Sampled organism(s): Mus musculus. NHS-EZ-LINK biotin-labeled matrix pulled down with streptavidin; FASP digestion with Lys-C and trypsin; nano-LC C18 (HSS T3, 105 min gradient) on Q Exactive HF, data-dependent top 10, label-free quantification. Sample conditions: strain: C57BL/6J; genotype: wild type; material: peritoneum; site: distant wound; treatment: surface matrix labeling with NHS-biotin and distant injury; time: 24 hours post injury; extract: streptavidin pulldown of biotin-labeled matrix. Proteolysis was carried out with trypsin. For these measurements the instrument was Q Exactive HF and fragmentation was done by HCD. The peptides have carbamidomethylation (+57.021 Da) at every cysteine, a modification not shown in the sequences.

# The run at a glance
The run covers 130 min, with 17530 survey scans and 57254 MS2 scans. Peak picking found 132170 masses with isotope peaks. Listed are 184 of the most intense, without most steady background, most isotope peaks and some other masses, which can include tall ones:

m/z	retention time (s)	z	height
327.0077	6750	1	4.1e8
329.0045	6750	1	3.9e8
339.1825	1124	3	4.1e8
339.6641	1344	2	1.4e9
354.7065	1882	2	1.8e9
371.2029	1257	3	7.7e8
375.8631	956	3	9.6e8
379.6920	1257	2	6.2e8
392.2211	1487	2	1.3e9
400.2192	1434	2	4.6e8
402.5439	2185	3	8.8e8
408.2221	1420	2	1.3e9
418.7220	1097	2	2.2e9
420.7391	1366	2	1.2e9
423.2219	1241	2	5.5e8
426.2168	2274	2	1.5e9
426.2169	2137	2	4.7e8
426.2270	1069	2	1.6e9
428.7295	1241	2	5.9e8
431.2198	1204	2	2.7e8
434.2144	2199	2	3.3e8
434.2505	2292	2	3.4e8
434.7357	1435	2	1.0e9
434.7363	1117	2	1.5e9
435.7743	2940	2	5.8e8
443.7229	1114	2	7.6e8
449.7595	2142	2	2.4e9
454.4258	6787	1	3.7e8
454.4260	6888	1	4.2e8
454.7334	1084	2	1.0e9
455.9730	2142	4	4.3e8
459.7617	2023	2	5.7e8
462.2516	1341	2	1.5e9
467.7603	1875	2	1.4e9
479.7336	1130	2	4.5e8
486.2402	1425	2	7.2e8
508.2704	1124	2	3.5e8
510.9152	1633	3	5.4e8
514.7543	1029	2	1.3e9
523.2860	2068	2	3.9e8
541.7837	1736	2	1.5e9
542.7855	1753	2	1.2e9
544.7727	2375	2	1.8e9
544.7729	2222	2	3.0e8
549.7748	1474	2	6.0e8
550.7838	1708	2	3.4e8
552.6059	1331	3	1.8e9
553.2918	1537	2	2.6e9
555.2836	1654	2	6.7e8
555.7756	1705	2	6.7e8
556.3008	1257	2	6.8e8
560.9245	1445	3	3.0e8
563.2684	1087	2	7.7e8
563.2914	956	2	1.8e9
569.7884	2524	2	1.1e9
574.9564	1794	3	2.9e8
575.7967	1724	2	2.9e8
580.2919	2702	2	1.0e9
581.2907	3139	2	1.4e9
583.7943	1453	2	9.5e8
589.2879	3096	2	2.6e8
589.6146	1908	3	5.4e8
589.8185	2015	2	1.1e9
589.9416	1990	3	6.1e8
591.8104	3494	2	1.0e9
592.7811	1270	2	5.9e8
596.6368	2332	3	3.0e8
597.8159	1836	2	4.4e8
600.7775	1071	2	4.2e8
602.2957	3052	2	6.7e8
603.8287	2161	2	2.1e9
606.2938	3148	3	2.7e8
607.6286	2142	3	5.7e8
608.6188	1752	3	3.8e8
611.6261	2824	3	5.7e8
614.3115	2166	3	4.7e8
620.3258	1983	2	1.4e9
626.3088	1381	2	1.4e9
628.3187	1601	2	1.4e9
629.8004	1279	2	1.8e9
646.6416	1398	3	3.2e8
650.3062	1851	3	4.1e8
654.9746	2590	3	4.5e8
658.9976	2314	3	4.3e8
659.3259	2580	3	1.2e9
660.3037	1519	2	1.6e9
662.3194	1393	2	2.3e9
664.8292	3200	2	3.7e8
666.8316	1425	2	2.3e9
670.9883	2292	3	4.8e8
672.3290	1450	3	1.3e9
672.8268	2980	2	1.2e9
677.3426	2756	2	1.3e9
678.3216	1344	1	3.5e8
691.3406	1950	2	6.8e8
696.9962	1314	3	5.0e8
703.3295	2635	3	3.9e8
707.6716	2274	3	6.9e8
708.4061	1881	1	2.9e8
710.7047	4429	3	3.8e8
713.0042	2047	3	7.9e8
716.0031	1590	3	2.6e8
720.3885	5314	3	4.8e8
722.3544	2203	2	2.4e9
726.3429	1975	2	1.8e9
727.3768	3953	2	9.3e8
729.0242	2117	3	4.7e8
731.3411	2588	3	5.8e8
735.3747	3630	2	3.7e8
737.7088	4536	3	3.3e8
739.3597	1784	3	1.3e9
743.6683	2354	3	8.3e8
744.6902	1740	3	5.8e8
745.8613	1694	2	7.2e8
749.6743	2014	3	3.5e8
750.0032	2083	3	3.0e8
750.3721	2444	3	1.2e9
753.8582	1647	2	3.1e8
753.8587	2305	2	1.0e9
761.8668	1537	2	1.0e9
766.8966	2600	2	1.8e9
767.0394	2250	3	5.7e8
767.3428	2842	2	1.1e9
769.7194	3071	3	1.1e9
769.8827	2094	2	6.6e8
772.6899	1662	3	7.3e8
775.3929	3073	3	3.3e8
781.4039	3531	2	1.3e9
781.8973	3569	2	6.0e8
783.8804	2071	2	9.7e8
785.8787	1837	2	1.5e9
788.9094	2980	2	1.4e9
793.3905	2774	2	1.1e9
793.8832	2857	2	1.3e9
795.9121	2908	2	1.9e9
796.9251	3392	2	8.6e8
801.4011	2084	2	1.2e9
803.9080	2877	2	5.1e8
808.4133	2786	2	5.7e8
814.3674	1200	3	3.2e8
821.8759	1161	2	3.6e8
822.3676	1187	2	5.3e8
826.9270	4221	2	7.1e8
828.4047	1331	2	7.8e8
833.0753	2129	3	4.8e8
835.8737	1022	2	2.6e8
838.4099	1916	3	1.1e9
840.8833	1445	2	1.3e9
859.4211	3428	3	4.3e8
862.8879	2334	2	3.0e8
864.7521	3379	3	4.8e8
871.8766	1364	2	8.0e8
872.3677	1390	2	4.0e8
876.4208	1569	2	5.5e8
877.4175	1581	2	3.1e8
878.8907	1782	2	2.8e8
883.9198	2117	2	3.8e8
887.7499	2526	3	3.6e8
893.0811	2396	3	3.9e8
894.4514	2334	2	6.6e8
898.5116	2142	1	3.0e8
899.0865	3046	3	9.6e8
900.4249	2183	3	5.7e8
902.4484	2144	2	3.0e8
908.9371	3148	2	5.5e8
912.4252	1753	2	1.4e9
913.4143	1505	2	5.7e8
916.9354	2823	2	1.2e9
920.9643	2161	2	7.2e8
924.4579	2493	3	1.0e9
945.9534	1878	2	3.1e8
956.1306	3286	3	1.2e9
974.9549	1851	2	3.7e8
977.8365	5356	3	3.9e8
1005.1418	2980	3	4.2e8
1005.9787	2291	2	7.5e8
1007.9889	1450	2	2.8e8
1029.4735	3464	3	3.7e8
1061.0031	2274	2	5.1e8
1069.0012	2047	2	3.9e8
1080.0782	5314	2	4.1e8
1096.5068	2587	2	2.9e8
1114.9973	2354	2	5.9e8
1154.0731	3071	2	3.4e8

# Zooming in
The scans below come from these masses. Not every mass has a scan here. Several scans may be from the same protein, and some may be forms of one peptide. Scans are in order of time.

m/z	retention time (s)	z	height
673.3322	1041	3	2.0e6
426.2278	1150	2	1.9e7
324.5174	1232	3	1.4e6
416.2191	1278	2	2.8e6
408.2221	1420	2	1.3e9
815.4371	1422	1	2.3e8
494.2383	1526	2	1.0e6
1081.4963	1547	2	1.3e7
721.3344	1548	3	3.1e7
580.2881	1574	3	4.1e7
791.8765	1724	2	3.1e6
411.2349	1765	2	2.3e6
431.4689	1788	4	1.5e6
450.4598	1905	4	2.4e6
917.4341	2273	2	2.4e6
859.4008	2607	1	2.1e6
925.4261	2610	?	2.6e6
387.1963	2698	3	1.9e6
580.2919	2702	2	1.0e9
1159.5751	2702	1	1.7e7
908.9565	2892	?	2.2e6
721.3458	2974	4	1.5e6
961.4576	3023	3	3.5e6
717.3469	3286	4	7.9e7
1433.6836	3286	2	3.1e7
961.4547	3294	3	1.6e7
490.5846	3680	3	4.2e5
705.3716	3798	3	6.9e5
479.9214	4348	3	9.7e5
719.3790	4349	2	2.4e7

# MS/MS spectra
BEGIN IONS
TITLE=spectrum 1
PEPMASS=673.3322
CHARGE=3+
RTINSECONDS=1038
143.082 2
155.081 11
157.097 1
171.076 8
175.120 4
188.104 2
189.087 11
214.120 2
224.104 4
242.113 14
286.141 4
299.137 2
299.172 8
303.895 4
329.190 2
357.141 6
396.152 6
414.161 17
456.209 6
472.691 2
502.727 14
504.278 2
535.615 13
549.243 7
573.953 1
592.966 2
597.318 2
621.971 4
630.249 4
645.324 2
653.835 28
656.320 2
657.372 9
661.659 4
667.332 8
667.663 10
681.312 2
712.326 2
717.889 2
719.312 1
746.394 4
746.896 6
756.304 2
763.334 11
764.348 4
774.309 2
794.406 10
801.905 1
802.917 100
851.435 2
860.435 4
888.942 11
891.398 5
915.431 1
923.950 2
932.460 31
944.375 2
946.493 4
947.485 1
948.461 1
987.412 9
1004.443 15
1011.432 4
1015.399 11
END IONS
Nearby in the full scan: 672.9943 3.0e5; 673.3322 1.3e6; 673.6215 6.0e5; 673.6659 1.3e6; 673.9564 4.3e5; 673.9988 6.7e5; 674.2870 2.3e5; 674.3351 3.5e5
Ion assignments: 175.12 is y1, 657.37 is y7, 329.19 is y7++, 851.44 is y9, 504.28 is y10++, 597.32 is y12++, 653.84 is y13++, 717.89 is y14++, 746.39 is y15++, 802.92 is y16++, 860.44 is y17++, 888.94 is y18++, 592.97 is y18+++, 932.46 is y19++, 621.97 is y19+++, 155.08 is b2, 242.11 is b3, 299.14 is b4, 414.16 is b5, 712.33 is b8, 1011.43 is b11, 681.31 is b14++, 645.32 is y13-NH3++, 794.41 is y16-NH3++, 923.95 is y19-NH3++, 224.10 is b3-H2O, 396.15 is b5-H2O, 214.12 is a3, 667.33 is precursor-H2O+++, 667.66 is precursor-NH3+++, 143.08 is int(P[+15.9949]G-CO), 171.08 is int(P[+15.9949]G), 299.17 is int(P[+15.9949]GK), 357.14 is int(PSGD), 746.90 is y15++ M+1
Leading candidate: GPSGDP[+15.9949]GKP[+15.9949]GERGHP[+15.9949]GLAGAR (likely)
Source protein: Collagen alpha-2(I) chain (Col1a2, Q01149), if the peptide is right

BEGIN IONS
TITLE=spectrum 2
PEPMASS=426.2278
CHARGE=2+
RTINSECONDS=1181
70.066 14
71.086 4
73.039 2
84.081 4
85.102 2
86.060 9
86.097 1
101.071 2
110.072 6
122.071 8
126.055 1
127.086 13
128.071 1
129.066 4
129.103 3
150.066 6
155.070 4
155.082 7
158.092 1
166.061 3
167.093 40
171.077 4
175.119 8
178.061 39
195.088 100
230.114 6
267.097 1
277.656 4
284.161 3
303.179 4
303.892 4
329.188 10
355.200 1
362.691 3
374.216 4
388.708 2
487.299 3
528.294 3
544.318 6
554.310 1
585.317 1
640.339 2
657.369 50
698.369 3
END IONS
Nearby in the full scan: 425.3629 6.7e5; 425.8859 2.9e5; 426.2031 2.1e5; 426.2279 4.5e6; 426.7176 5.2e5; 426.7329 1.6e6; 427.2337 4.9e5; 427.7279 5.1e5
Ion assignments: 175.12 is y1, 303.18 is y3, 374.22 is y4, 487.30 is y5, 544.32 is y6, 657.37 is y7, 329.19 is y7++, 195.09 is b2, 158.09 is y1-NH3, 640.34 is y7-NH3, 167.09 is a2, 101.07 is int(AG-CO), 129.07 is int(AG), 171.08 is int(P[+15.9949]G), 284.16 is int(P[+15.9949]GL), 355.20 is int(P[+15.9949]GLA), 70.07 is immonium P, 86.10 is immonium L/I, 110.07 is immonium H
Leading candidate: GHP[+15.9949]GLAGAR (very likely)
Source protein: Collagen alpha-2(I) chain (Col1a2, Q01149)

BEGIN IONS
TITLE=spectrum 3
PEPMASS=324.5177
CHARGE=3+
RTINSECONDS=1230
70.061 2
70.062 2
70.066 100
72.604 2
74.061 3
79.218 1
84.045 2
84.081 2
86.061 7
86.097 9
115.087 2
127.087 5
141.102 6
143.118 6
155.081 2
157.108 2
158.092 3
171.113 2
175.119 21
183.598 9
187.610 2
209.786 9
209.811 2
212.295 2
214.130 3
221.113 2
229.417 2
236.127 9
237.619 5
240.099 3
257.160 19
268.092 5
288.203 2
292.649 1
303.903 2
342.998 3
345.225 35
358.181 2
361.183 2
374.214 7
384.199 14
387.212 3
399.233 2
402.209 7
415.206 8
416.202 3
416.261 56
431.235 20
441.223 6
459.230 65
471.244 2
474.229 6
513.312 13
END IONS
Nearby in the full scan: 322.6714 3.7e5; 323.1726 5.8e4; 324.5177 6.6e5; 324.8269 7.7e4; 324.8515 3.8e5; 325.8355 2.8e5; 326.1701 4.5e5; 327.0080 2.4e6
Ion assignments: 175.12 is y1, 288.20 is y2, 345.23 is y3, 416.26 is y4, 513.31 is y5, 257.16 is y5++, 214.13 is b2, 402.21 is b4, 459.23 is b5, 157.11 is y1-H2O, 158.09 is y1-NH3, 399.23 is y4-NH3, 384.20 is b4-H2O, 441.22 is b5-H2O, 221.11 is b5-H2O++, 374.21 is a4, 431.24 is a5, 127.09 is int(GP-CO), 143.12 is int(GI-CO), 155.08 is int(GP), 171.11 is int(GI), 70.07 is immonium P, 74.06 is immonium T, 86.10 is immonium L/I
Leading candidate: RGSTGPAGIR (near certain)
Source protein: Collagen alpha-2(I) chain (Col1a2, Q01149)

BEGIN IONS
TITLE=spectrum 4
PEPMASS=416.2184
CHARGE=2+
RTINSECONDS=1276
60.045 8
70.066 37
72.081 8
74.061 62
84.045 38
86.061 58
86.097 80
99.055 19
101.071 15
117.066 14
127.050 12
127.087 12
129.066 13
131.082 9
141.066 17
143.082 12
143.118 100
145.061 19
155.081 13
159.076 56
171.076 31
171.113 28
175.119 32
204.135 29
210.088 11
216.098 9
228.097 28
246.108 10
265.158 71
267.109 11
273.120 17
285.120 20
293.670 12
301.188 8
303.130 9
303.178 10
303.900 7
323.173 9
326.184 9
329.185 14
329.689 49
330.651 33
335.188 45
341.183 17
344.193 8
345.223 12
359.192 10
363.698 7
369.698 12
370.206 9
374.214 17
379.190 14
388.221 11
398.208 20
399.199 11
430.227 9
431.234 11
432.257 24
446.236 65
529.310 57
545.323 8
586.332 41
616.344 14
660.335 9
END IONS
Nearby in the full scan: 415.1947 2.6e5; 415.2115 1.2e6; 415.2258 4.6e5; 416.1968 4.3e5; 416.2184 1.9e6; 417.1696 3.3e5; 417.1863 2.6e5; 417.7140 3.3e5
Ion assignments: 175.12 is y1, 345.22 is y3, 529.31 is y5, 265.16 is y5++, 586.33 is y6, 293.67 is y6++, 344.19 is y7++, 145.06 is b2, 246.11 is b3, 303.13 is b4, 335.19 is y7-H2O++, 127.05 is b2-H2O, 228.10 is b3-H2O, 285.12 is b4-H2O, 117.07 is a2, 60.05 is immonium S, 70.07 is immonium P, 74.06 is immonium T, 86.10 is immonium L/I
Leading candidate: GSTGP[+15.9949]AGIR (long shot)
Source protein: Collagen alpha-2(I) chain (Col1a2, Q01149), if the peptide is right

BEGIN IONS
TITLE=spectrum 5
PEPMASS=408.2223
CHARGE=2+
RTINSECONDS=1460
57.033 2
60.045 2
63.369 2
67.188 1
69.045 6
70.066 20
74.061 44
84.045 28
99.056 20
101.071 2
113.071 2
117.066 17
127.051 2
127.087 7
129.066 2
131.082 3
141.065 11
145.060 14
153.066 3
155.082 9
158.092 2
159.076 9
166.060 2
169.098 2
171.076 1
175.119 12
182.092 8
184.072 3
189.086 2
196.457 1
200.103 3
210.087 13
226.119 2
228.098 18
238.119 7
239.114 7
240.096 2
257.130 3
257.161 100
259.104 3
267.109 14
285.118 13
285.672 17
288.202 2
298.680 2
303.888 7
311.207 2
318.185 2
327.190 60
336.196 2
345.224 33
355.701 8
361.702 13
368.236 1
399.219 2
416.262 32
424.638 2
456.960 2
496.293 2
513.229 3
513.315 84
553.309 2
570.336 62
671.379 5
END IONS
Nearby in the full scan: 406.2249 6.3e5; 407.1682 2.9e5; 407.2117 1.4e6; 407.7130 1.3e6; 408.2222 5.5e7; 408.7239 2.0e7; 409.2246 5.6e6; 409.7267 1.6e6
Compared with scan 3, this peptide measures about 156.10 Da lighter. The peaks in common include that scan's y1, y2, y3, y4, y5 and y5++.
Ion assignments: 175.12 is y1, 288.20 is y2, 345.22 is y3, 416.26 is y4, 513.32 is y5, 257.16 is y5++, 570.34 is y6, 285.67 is y6++, 671.38 is y7, 336.20 is y7++, 145.06 is b2, 158.09 is y1-NH3, 496.29 is y5-NH3, 553.31 is y6-NH3, 327.19 is y7-H2O++, 127.05 is b2-H2O, 228.10 is b3-H2O, 285.12 is b4-H2O, 117.07 is a2, 399.22 is precursor-H2O++, 101.07 is int(AG-CO), 127.09 is int(GP-CO), 129.07 is int(AG), 131.08 is int(TG-CO), 141.07 is int(TG-H2O), 155.08 is int(GP), 159.08 is int(TG), 169.10 is int(PA), 171.08 is int(ST-H2O), 189.09 is int(ST), 226.12 is int(GPA), 60.05 is immonium S, 70.07 is immonium P, 74.06 is immonium T
Leading candidate: GSTGPAGIR (near certain)
Source protein: Collagen alpha-2(I) chain (Col1a2, Q01149)

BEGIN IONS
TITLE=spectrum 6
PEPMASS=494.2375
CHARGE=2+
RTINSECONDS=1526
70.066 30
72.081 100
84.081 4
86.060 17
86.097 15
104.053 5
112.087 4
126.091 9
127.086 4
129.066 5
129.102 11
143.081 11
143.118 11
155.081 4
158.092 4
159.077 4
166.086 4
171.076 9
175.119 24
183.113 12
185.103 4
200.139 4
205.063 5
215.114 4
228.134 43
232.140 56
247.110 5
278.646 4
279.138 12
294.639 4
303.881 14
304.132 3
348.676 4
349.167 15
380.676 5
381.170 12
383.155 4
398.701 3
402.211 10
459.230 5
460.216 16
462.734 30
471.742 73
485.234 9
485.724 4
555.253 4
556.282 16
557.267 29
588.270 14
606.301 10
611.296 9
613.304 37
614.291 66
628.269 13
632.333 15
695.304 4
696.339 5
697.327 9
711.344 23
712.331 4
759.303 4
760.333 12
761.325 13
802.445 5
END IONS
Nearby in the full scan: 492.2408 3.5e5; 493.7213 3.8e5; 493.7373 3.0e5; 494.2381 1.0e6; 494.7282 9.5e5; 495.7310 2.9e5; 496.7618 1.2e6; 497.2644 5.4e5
Ion assignments: 175.12 is y1, 459.23 is y4, 556.28 is y5, 278.65 is y5++, 613.30 is y6, 760.33 is y7, 380.68 is y7++, 129.07 is b2, 228.13 is b3, 158.09 is y1-NH3, 696.34 is y7-CH4SO, 348.68 is y7-CH4SO++, 200.14 is a3, 485.23 is precursor-H2O++, 485.72 is precursor-NH3++, 304.13 is int(GVM[+15.9949]), 70.07 is immonium P, 72.08 is immonium V, 104.05 is immonium M, 112.09 is immonium R-NH3
Leading candidate: AGVM[+15.9949]GPP[+15.9949]GNR (likely)
Source protein: Collagen alpha-2(I) chain (Col1a2, Q01149), if the peptide is right

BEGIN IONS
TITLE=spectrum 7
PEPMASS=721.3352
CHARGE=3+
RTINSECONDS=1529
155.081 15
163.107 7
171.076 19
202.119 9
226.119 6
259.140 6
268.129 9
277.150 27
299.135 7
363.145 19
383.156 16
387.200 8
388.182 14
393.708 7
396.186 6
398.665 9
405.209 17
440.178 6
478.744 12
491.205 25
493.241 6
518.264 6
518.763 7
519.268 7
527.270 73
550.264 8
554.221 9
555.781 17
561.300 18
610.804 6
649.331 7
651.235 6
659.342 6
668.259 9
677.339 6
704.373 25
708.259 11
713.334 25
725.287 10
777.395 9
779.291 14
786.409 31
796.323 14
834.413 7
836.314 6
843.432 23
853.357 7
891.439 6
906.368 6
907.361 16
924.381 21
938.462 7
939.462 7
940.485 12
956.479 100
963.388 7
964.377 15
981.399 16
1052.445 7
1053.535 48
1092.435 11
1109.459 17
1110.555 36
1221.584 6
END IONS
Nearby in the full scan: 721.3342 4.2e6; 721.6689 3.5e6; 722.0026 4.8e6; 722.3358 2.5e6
Ion assignments: nothing assigned
Leading candidate: unidentified

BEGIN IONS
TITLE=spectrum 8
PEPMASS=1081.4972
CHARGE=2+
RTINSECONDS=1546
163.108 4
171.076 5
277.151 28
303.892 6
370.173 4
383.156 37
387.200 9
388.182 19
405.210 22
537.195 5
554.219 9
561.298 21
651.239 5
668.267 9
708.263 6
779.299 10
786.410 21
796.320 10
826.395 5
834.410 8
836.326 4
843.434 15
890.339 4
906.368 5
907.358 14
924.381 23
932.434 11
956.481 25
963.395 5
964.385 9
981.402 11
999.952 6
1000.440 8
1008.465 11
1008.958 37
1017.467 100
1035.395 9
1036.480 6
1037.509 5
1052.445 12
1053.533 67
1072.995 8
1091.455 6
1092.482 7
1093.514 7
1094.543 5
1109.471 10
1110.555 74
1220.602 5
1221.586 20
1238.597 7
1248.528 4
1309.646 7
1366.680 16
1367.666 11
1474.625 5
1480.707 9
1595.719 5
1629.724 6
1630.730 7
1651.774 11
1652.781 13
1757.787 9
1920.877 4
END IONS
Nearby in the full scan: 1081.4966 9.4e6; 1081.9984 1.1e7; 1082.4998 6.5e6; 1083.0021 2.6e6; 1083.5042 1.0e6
Ion assignments: nothing assigned
Leading candidate: not identified

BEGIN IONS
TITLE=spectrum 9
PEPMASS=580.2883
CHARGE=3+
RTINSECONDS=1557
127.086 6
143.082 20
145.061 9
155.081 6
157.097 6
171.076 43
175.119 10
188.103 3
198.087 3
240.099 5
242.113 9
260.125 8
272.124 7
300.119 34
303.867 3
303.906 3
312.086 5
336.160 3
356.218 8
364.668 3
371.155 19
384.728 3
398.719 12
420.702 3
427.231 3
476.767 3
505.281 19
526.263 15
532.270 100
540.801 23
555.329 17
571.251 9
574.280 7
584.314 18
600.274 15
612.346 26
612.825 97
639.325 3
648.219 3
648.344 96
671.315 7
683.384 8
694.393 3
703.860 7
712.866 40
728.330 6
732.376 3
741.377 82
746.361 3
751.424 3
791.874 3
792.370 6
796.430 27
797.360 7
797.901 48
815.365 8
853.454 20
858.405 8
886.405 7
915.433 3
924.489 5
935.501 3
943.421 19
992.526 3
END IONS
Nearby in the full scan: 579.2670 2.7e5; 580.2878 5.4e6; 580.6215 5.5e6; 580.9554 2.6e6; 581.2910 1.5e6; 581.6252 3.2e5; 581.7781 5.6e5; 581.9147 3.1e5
Ion assignments: nothing assigned
Leading candidate: none found

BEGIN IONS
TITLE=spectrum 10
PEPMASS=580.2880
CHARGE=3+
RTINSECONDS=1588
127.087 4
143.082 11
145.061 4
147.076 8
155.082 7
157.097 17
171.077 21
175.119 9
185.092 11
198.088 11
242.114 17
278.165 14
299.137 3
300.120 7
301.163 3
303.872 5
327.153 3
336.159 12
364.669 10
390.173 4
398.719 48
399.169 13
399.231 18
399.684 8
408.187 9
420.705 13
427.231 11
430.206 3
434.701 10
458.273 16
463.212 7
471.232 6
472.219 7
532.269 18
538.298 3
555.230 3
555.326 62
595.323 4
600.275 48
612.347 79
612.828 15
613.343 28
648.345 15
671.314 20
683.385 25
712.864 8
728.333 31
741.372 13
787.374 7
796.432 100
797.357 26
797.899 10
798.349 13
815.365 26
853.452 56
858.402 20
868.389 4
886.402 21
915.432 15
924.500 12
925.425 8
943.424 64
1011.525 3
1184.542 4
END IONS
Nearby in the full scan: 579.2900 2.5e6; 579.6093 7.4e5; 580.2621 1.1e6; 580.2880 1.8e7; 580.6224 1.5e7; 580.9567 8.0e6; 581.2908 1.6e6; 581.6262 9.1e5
Ion assignments: 175.12 is y1, 458.27 is y4, 555.33 is y5, 278.17 is y5++, 612.35 is y6, 683.39 is y7, 796.43 is y8, 398.72 is y8++, 853.45 is y9, 427.23 is y9++, 1011.53 is y11, 301.16 is b3, 471.23 is b5, 600.28 is b6, 671.31 is b7, 336.16 is b7++, 728.33 is b8, 364.67 is b8++, 815.37 is b9, 408.19 is b9++, 886.40 is b10, 943.42 is b11, 472.22 is b11++, 538.30 is y5-NH3, 595.32 is y6-NH3, 327.15 is b7-H2O++, 797.36 is b9-H2O, 868.39 is b10-H2O, 434.70 is b10-H2O++, 463.21 is b11-H2O++, 787.37 is a9, 858.40 is a10, 915.43 is a11, 127.09 is int(GP-CO), 143.08 is int(P[+15.9949]G-CO), 145.06 is int(GS), 155.08 is int(GP), 157.10 is int(P[+15.9949]A-CO), 171.08 is int(P[+15.9949]G), 185.09 is int(P[+15.9949]A), 242.11 is int(AGP[+15.9949]), 299.14 is int(GP[+15.9949]AG), 300.12 is int(P[+15.9949]GE)
Leading candidate: RGSP[+15.9949]GEAGSAGP[+15.9949]AGPP[+15.9949]GLR (likely)
Source protein: Collagen alpha-2(I) chain (Col1a2, Q01149), if the peptide is right

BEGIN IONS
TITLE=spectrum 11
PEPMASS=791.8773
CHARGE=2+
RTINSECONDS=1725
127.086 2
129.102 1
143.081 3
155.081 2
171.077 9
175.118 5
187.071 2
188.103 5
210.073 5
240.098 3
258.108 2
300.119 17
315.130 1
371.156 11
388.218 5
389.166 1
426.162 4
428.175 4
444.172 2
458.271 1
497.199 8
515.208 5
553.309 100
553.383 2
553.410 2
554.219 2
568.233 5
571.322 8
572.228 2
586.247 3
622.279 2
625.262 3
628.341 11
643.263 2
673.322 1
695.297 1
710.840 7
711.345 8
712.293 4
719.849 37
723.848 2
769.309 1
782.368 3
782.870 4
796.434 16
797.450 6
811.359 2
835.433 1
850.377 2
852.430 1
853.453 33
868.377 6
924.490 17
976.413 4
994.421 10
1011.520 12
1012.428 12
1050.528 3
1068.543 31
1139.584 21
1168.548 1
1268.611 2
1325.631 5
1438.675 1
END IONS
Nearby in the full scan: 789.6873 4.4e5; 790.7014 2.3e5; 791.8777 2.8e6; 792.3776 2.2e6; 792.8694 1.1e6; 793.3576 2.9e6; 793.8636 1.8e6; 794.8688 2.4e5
Ion assignments: 175.12 is y1, 458.27 is y4, 571.32 is y5, 628.34 is y6, 796.43 is y8, 853.45 is y9, 924.49 is y10, 1011.52 is y11, 1068.54 is y12, 1139.58 is y13, 1268.61 is y14, 1325.63 is y15, 1438.68 is y16, 719.85 is y16++, 258.11 is b3, 315.13 is b4, 444.17 is b5, 515.21 is b6, 572.23 is b7, 1012.43 is b13, 1050.53 is y12-H2O, 710.84 is y16-H2O++, 240.10 is b3-H2O, 426.16 is b5-H2O, 497.20 is b6-H2O, 554.22 is b7-H2O, 712.29 is b9-H2O, 769.31 is b10-H2O, 994.42 is b13-H2O, 782.87 is precursor-H2O++, 127.09 is int(GP-CO), 143.08 is int(P[+15.9949]G-CO), 155.08 is int(GP), 171.08 is int(P[+15.9949]G), 187.07 is int(GE), 300.12 is int(P[+15.9949]GE), 371.16 is int(P[+15.9949]GEA), 428.18 is int(P[+15.9949]GEAG), 711.35 is y16-H2O++ M+1
Leading candidate: GSP[+15.9949]GEAGSAGPAGP[+15.9949]P[+15.9949]GLR (likely)
Source protein: Collagen alpha-2(I) chain (Col1a2, Q01149), if the peptide is right

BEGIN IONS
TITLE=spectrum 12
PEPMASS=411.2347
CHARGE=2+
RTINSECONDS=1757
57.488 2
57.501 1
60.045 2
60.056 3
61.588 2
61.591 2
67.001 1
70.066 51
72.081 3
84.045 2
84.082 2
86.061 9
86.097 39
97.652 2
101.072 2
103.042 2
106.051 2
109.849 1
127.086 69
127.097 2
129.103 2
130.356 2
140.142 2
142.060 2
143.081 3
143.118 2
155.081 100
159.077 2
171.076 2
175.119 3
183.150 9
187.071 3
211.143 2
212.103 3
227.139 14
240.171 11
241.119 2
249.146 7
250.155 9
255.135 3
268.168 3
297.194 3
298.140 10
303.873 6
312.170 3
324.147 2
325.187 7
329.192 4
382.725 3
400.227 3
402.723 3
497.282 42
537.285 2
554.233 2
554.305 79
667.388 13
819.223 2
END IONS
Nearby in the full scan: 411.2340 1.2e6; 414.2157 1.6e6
Ion assignments: 175.12 is y1, 329.19 is y3, 400.23 is y4, 497.28 is y5, 249.15 is y5++, 554.31 is y6, 667.39 is y7, 382.73 is y8++, 155.08 is b2, 268.17 is b3, 325.19 is b4, 312.17 is y3-NH3, 537.29 is y6-NH3, 250.16 is b3-H2O, 127.09 is a2, 240.17 is a3, 297.19 is a4, 402.72 is precursor-NH3++, 183.15 is int(PI-CO), 211.14 is int(PI), 70.07 is immonium P, 86.10 is immonium L/I
Leading candidate: GPIGPAGPR (near certain)
Source protein: Collagen alpha-2(I) chain (Col1a2, Q01149)

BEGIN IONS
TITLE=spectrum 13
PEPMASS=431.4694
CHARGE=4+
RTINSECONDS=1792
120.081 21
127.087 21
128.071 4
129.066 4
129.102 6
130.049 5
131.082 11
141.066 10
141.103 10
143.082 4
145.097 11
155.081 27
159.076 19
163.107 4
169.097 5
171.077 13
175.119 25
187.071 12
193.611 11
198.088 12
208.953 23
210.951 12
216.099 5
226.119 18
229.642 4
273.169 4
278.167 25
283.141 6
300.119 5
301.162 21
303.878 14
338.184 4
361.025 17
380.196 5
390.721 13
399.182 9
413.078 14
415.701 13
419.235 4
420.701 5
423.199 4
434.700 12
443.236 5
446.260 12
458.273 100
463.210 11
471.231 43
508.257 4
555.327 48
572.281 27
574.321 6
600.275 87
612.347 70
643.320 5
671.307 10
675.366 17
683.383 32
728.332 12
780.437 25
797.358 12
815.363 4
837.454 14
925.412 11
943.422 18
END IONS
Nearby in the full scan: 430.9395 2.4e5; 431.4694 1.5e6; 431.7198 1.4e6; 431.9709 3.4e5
Ion assignments: 175.12 is y1, 458.27 is y4, 229.64 is y4++, 555.33 is y5, 278.17 is y5++, 612.35 is y6, 683.38 is y7, 780.44 is y8, 390.72 is y8++, 837.45 is y9, 419.24 is y9++, 301.16 is b3, 471.23 is b5, 600.28 is b6, 671.31 is b7, 728.33 is b8, 815.36 is b9, 943.42 is b11, 797.36 is b9-H2O, 399.18 is b9-H2O++, 434.70 is b10-H2O++, 925.41 is b11-H2O, 463.21 is b11-H2O++, 273.17 is a3, 443.24 is a5, 572.28 is a6, 643.32 is a7, 127.09 is int(GP-CO), 129.07 is int(AG), 131.08 is int(SA-CO), 141.07 is int(SA-H2O), 141.10 is int(PA-CO), 143.08 is int(P[+15.9949]G-CO), 155.08 is int(GP), 159.08 is int(SA), 169.10 is int(PA), 171.08 is int(P[+15.9949]G), 187.07 is int(GE), 198.09 is int(AGS-H2O), 216.10 is int(AGS), 226.12 is int(AGP), 283.14 is int(GPAG), 300.12 is int(P[+15.9949]GE)
Leading candidate: RGSP[+15.9949]GEAGSAGPAGPP[+15.9949]GLR (likely)
Source protein: Collagen alpha-2(I) chain (Col1a2, Q01149), if the peptide is right

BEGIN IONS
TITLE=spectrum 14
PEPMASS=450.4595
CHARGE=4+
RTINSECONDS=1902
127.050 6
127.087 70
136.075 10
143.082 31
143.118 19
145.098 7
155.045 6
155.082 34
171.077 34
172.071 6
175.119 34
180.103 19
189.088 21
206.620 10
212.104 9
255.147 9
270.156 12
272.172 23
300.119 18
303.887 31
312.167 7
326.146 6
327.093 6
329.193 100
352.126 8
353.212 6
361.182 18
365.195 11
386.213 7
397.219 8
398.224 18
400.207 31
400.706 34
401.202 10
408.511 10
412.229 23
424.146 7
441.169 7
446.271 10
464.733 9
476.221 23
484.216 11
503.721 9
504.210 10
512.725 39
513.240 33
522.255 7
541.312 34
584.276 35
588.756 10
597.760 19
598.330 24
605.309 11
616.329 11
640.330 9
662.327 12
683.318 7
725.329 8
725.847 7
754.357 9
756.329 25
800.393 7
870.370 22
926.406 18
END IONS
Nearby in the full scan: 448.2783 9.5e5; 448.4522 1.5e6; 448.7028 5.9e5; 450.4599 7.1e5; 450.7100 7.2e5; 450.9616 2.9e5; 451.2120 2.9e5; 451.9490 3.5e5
Ion assignments: nothing assigned
Leading candidate: none found

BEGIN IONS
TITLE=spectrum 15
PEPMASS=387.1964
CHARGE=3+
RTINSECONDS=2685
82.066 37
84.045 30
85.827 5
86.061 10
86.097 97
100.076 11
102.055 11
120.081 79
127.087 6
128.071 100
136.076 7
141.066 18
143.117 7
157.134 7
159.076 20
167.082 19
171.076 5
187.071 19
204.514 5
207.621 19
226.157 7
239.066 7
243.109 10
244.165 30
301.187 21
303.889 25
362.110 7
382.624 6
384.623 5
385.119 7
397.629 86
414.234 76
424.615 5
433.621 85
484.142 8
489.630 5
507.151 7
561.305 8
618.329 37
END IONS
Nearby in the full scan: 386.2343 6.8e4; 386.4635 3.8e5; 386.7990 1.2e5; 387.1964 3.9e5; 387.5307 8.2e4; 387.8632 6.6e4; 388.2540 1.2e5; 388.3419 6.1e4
Ion assignments: 244.17 is y2, 301.19 is y3, 414.23 is y4, 207.62 is y4++, 561.31 is y5, 618.33 is y6, 187.07 is b2, 226.16 is y2-H2O, 159.08 is a2, 171.08 is int(P[+15.9949]G), 243.11 is int(AGN), 84.05 is immonium E-H2O, 86.10 is immonium L/I, 102.06 is immonium E, 120.08 is immonium F
Leading candidate: GEAGNIGFP[+15.9949]GPK (very likely)
Source protein: Collagen alpha-2(I) chain (Col1a2, Q01149)

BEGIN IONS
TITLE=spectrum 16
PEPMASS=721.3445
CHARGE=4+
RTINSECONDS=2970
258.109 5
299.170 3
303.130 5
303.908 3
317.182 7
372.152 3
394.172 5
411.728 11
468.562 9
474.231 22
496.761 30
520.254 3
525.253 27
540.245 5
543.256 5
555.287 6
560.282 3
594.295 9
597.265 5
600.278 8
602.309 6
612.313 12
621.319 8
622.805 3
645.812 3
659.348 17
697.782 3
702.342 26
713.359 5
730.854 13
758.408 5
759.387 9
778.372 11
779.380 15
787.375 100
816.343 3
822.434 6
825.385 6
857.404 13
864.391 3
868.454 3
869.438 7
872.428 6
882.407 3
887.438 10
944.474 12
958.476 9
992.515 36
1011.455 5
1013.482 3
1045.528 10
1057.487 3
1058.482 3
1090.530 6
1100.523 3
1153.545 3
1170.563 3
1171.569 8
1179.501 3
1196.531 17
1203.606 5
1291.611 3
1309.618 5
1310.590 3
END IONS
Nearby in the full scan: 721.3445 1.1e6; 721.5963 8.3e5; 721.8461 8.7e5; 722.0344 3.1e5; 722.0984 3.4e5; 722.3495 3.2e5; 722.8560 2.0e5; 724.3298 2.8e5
Ion assignments: 474.23 is y4, 659.35 is y6, 758.41 is y7, 944.47 is y9, 1045.53 is y10, 1203.61 is y12, 602.31 is y12++, 645.81 is y13++, 702.34 is y14++, 468.56 is y14+++, 730.85 is y15++, 787.38 is y16++, 525.25 is y16+++, 872.43 is y18++, 372.15 is b4, 540.25 is b6, 597.27 is b7, 864.39 is b10, 1011.46 is b11, 1196.53 is b13, 1309.62 is b14, 869.44 is y8-H2O, 778.37 is y16-H2O++, 1179.50 is b13-NH3, 1291.61 is b14-H2O, 258.11 is int(EQ), 299.17 is int(QGL), 543.26 is int(PP[+15.9949]GFQ), 600.28 is int(PP[+15.9949]GFQG)
Leading candidate: GEQGPAGPP[+15.9949]GFQGLP[+15.9949]GP[+15.9949]SGTTGEVGKP[+15.9949]GER (likely)
Source protein: Collagen alpha-2(I) chain (Col1a2, Q01149), if the peptide is right

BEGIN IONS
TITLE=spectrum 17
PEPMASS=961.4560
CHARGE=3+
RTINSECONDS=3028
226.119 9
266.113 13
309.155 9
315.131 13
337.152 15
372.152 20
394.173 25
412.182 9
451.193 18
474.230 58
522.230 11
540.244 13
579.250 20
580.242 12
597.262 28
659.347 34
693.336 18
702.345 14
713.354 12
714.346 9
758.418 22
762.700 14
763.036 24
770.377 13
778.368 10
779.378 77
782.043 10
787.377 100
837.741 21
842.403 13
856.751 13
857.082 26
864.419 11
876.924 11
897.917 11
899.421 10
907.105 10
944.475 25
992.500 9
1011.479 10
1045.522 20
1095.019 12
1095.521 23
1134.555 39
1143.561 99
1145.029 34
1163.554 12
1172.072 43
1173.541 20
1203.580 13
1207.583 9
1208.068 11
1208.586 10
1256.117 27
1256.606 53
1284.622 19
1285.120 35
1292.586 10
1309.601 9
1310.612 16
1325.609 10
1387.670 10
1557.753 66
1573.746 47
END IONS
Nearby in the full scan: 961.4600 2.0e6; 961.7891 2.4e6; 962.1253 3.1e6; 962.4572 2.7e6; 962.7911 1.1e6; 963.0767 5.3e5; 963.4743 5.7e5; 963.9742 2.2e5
Ion assignments: 474.23 is y4, 659.35 is y6, 758.42 is y7, 944.48 is y9, 1045.52 is y10, 1203.58 is y12, 702.35 is y14++, 1573.75 is y16, 787.38 is y16++, 1095.02 is y22++, 1143.56 is y23++, 1172.07 is y24++, 1207.58 is y25++, 1256.12 is y26++, 1284.62 is y27++, 856.75 is y27+++, 315.13 is b3, 372.15 is b4, 540.24 is b6, 597.26 is b7, 1309.60 is b14, 693.34 is y14-H2O++, 778.37 is y16-H2O++, 1134.56 is y23-H2O++, 1163.55 is y24-NH3++, 451.19 is b5-H2O, 522.23 is b6-H2O, 579.25 is b7-H2O, 580.24 is b7-NH3, 1292.59 is b14-NH3, 226.12 is int(GPA), 412.18 is int(EQGP), 857.08 is y27+++ M+1, 1095.52 is y22++ M+1, 1285.12 is y27++ M+1
Leading candidate: GEQGPAGPP[+15.9949]GFQGLP[+15.9949]GP[+15.9949]SGTTGEVGKP[+15.9949]GER (long shot); or GEQGPAGP[+15.9949]P[+15.9949]GFQGLP[+15.9949]GPSGTTGEVGKP[+15.9949]GER (long shot)
Positional isomers that this scan does not fully resolve.
Source protein: Collagen alpha-2(I) chain (Col1a2, Q01149), if the peptide is right

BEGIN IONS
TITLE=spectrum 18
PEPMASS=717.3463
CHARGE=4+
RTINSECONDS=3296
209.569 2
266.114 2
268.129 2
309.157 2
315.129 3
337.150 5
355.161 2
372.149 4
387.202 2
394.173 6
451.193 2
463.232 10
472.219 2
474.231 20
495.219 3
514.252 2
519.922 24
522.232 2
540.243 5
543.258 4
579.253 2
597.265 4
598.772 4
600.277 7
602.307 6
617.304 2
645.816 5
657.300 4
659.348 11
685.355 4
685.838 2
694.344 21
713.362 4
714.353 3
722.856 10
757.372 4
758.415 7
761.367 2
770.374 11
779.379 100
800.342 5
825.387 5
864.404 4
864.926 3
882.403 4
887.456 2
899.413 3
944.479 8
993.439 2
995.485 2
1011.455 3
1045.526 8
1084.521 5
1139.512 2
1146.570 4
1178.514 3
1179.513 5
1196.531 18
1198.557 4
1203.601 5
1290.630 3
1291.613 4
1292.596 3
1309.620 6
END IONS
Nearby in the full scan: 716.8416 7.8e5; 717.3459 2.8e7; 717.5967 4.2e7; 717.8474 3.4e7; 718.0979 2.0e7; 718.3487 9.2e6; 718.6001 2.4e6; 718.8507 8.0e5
Ion assignments: 474.23 is y4, 659.35 is y6, 758.42 is y7, 887.46 is y8, 944.48 is y9, 1045.53 is y10, 1146.57 is y11, 1203.60 is y12, 602.31 is y12++, 1290.63 is y13, 645.82 is y13++, 694.34 is y14++, 463.23 is y14+++, 722.86 is y15++, 779.38 is y16++, 519.92 is y16+++, 757.37 is y23+++, 315.13 is b3, 372.15 is b4, 540.24 is b6, 597.27 is b7, 1011.46 is b11, 1139.51 is b12, 1196.53 is b13, 1309.62 is b14, 685.84 is y14-NH3++, 770.37 is y16-H2O++, 451.19 is b5-H2O, 522.23 is b6-H2O, 579.25 is b7-H2O, 993.44 is b11-H2O, 1178.51 is b13-H2O, 1179.51 is b13-NH3, 1291.61 is b14-H2O, 1292.60 is b14-NH3, 268.13 is int(GPP[+15.9949]), 355.16 is int(P[+15.9949]GPS), 543.26 is int(PP[+15.9949]GFQ), 600.28 is int(PP[+15.9949]GFQG)
Leading candidate: GEQGPAGPP[+15.9949]GFQGLP[+15.9949]GPSGTTGEVGKP[+15.9949]GER (likely)
Source protein: Collagen alpha-2(I) chain (Col1a2, Q01149), if the peptide is right

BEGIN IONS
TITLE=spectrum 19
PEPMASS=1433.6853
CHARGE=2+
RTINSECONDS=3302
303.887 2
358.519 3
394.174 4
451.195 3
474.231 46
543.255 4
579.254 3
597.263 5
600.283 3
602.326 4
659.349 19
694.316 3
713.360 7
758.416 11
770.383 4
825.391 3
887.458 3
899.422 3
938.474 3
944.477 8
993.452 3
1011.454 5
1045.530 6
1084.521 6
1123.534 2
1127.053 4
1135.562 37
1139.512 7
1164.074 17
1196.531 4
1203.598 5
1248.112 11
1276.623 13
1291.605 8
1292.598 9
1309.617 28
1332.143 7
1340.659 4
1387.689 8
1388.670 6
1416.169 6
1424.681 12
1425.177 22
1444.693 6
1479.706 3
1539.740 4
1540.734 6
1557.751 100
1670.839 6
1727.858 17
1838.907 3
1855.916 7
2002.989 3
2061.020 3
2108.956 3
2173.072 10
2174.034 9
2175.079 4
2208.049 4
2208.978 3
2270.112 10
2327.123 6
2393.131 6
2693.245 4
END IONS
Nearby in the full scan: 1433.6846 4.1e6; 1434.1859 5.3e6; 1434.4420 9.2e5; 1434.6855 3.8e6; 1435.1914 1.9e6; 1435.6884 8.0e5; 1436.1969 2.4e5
Ion assignments: 474.23 is y4, 602.33 is y5, 659.35 is y6, 758.42 is y7, 887.46 is y8, 944.48 is y9, 1045.53 is y10, 1203.60 is y12, 1387.69 is y14, 1444.69 is y15, 1557.75 is y16, 1670.84 is y17, 1727.86 is y18, 1855.92 is y19, 2002.99 is y20, 2173.07 is y22, 2270.11 is y23, 1135.56 is y23++, 2327.12 is y24, 1164.07 is y24++, 1248.11 is y26++, 1276.62 is y27++, 1340.66 is y28++, 597.26 is b7, 694.32 is b8, 1011.45 is b11, 1139.51 is b12, 1196.53 is b13, 1309.62 is b14, 2108.96 is b23, 2393.13 is b26, 1539.74 is y16-H2O, 1540.73 is y16-NH3, 770.38 is y16-H2O++, 1838.91 is y19-NH3, 1127.05 is y23-NH3++, 1332.14 is y28-NH3++, 451.20 is b5-H2O, 579.25 is b7-H2O, 993.45 is b11-H2O, 1291.61 is b14-H2O, 1292.60 is b14-NH3, 1424.68 is precursor-H2O++, 1425.18 is precursor-NH3++, 543.26 is int(PP[+15.9949]GFQ)
Leading candidate: GEQGPAGPP[+15.9949]GFQGLP[+15.9949]GPSGTTGEVGKP[+15.9949]GER (likely)
Source protein: Collagen alpha-2(I) chain (Col1a2, Q01149), if the peptide is right

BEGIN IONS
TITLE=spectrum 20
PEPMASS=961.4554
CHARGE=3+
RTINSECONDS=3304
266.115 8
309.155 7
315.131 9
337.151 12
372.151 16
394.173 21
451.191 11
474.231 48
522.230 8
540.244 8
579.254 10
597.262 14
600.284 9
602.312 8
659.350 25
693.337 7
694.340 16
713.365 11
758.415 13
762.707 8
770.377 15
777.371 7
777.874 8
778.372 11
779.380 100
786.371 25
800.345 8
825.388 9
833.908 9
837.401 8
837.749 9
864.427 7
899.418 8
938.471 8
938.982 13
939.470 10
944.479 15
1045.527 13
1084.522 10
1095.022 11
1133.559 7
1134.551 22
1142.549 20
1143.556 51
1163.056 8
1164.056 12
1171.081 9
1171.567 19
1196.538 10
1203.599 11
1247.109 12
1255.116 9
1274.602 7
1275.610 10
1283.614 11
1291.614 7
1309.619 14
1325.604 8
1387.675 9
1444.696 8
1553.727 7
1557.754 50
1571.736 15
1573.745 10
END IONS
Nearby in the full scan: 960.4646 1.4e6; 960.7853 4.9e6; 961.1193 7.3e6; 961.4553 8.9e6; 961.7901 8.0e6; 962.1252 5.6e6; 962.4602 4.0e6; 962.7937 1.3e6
Ion assignments: nothing assigned
Leading candidate: no reliable match

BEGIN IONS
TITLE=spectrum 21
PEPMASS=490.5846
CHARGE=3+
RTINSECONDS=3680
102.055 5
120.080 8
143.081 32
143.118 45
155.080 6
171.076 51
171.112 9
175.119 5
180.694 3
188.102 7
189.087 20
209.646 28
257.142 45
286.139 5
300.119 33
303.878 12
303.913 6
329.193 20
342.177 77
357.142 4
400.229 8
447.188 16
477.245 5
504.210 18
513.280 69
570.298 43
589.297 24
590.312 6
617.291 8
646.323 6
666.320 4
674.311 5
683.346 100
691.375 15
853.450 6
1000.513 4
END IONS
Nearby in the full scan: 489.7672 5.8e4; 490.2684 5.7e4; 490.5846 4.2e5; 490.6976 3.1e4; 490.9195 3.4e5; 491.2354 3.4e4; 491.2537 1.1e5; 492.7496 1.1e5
Ion assignments: 175.12 is y1, 329.19 is y3, 400.23 is y4, 513.28 is y5, 257.14 is y5++, 570.30 is y6, 683.35 is y7, 342.18 is y7++, 853.45 is y9, 1000.51 is y10, 171.11 is b2, 617.29 is b6, 674.31 is b7, 666.32 is y7-NH3, 143.12 is a2, 589.30 is a6, 143.08 is int(P[+15.9949]G-CO), 155.08 is int(GP), 171.08 is int(P[+15.9949]G), 300.12 is int(P[+15.9949]GE), 447.19 is int(P[+15.9949]GEF), 504.21 is int(P[+15.9949]GEFG), 102.06 is immonium E, 120.08 is immonium F
Leading candidate: GLP[+15.9949]GEFGLP[+15.9949]GP[+15.9949]AGPR (likely)
Source protein: Collagen alpha-2(I) chain (Col1a2, Q01149), if the peptide is right

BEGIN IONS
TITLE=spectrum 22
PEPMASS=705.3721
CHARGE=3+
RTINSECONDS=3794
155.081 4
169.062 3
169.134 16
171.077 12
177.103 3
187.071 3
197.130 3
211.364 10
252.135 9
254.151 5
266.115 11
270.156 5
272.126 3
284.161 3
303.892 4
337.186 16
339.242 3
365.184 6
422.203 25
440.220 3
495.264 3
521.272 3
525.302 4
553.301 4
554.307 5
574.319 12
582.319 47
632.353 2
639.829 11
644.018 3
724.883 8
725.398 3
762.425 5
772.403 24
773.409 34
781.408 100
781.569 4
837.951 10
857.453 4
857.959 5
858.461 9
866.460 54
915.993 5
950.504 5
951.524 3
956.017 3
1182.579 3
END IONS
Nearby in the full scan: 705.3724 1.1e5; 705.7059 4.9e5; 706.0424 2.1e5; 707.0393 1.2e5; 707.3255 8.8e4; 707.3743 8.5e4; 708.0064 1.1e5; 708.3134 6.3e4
Ion assignments: 554.31 is y6, 950.50 is y10, 582.32 is y12++, 639.83 is y13++, 724.88 is y15++, 781.41 is y16++, 837.95 is y17++, 866.46 is y18++, 915.99 is y19++, 187.07 is b2, 553.30 is b6, 857.45 is y18-H2O++, 956.02 is y20-NH3++, 169.06 is b2-H2O, 266.12 is b3-H2O, 365.18 is b4-H2O, 422.20 is b5-H2O, 525.30 is a6, 155.08 is int(GP), 169.13 is int(PV-CO), 171.08 is int(P[+15.9949]G), 197.13 is int(PV), 254.15 is int(GPV), 270.16 is int(RP[+15.9949]), 284.16 is int(GLP[+15.9949]), 857.96 is y18-H2O++ M+1, 858.46 is y18-H2O++ M+2
Leading candidate: EGPVGLP[+15.9949]GIDGRP[+15.9949]GP[+15.9949]IGPAGPR (long shot)
Source protein: Collagen alpha-2(I) chain (Col1a2, Q01149), if the peptide is right

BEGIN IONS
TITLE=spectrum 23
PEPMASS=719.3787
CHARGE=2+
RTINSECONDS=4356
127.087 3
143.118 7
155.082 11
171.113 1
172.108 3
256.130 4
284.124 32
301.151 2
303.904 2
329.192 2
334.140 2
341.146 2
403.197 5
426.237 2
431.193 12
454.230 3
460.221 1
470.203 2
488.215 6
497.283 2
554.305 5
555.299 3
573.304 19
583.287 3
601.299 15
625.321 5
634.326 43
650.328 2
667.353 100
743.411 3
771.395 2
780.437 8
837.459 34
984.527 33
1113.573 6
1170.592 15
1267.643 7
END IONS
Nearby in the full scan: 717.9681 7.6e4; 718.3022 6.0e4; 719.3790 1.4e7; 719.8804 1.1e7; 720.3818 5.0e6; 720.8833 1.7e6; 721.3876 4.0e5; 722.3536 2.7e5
Ion assignments: 329.19 is y3, 497.28 is y5, 554.31 is y6, 667.35 is y7, 780.44 is y8, 837.46 is y9, 984.53 is y10, 1113.57 is y11, 1170.59 is y12, 1267.64 is y13, 634.33 is y13++, 171.11 is b2, 454.23 is b5, 601.30 is b6, 650.33 is y7-NH3, 625.32 is y13-H2O++, 583.29 is b6-H2O, 143.12 is a2, 426.24 is a5, 573.30 is a6, 127.09 is int(PG-CO), 155.08 is int(PG), 284.12 is int(PGE), 334.14 is int(GEF), 431.19 is int(PGEF), 488.22 is int(PGEFG)
Leading candidate: GLPGEFGLP[+15.9949]GPAGPR (very likely)
Source protein: Collagen alpha-2(I) chain (Col1a2, Q01149)

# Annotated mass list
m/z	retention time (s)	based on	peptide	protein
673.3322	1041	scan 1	GPSGDP[+15.9949]GKP[+15.9949]GERGHP[+15.9949]GLAGAR (uncertain)	Col1a2, if the peptide is right
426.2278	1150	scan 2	GHP[+15.9949]GLAGAR	Col1a2
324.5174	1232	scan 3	RGSTGPAGIR	Col1a2
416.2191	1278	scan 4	GSTGP[+15.9949]AGIR (only a guess)	Col1a2, if the peptide is right
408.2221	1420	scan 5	GSTGPAGIR	Col1a2
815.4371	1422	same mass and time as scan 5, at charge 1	GSTGPAGIR	Col1a2
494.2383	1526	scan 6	AGVM[+15.9949]GPP[+15.9949]GNR (uncertain)	Col1a2, if the peptide is right
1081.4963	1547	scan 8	unlabelled	-
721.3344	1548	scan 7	unlabelled	-
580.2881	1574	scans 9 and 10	RGSP[+15.9949]GEAGSAGP[+15.9949]AGPP[+15.9949]GLR (uncertain)	Col1a2, if the peptide is right
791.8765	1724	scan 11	GSP[+15.9949]GEAGSAGPAGP[+15.9949]P[+15.9949]GLR (uncertain)	Col1a2, if the peptide is right
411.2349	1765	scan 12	GPIGPAGPR	Col1a2
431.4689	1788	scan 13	RGSP[+15.9949]GEAGSAGPAGPP[+15.9949]GLR (uncertain)	Col1a2, if the peptide is right
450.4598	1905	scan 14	unlabelled	-
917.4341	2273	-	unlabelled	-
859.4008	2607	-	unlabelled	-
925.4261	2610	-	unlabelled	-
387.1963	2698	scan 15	GEAGNIGFP[+15.9949]GPK	Col1a2
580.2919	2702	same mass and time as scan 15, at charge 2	GEAGNIGFP[+15.9949]GPK	Col1a2
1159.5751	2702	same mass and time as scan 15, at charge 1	GEAGNIGFP[+15.9949]GPK	Col1a2
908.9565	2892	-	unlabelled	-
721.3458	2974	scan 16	GEQGPAGPP[+15.9949]GFQGLP[+15.9949]GP[+15.9949]SGTTGEVGKP[+15.9949]GER (uncertain)	Col1a2, if the peptide is right
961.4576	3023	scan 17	GEQGPAGPP[+15.9949]GFQGLP[+15.9949]GP[+15.9949]SGTTGEVGKP[+15.9949]GER (only a guess)	Col1a2, if the peptide is right
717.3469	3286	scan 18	GEQGPAGPP[+15.9949]GFQGLP[+15.9949]GPSGTTGEVGKP[+15.9949]GER (uncertain)	Col1a2, if the peptide is right
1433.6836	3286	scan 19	GEQGPAGPP[+15.9949]GFQGLP[+15.9949]GPSGTTGEVGKP[+15.9949]GER (uncertain)	Col1a2, if the peptide is right
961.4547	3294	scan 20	unlabelled	-
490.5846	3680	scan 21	GLP[+15.9949]GEFGLP[+15.9949]GP[+15.9949]AGPR (uncertain)	Col1a2, if the peptide is right
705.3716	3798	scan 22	EGPVGLP[+15.9949]GIDGRP[+15.9949]GP[+15.9949]IGPAGPR (only a guess)	Col1a2, if the peptide is right
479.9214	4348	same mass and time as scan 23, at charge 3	GLPGEFGLP[+15.9949]GPAGPR	Col1a2
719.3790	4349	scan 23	GLPGEFGLP[+15.9949]GPAGPR	Col1a2

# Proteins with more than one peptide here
- Scans 2, 3, 5, 12, 15 and 23: 6 peptides of Collagen alpha-2(I) chain (Col1a2, Q01149). These scans cover residues 429-438, 484-504, 517-525 and 580-594 of its 1372 residues. Scans 1, 4, 6, 10, 11, 13, 16, 17, 18, 19, 21 and 22 may belong here too.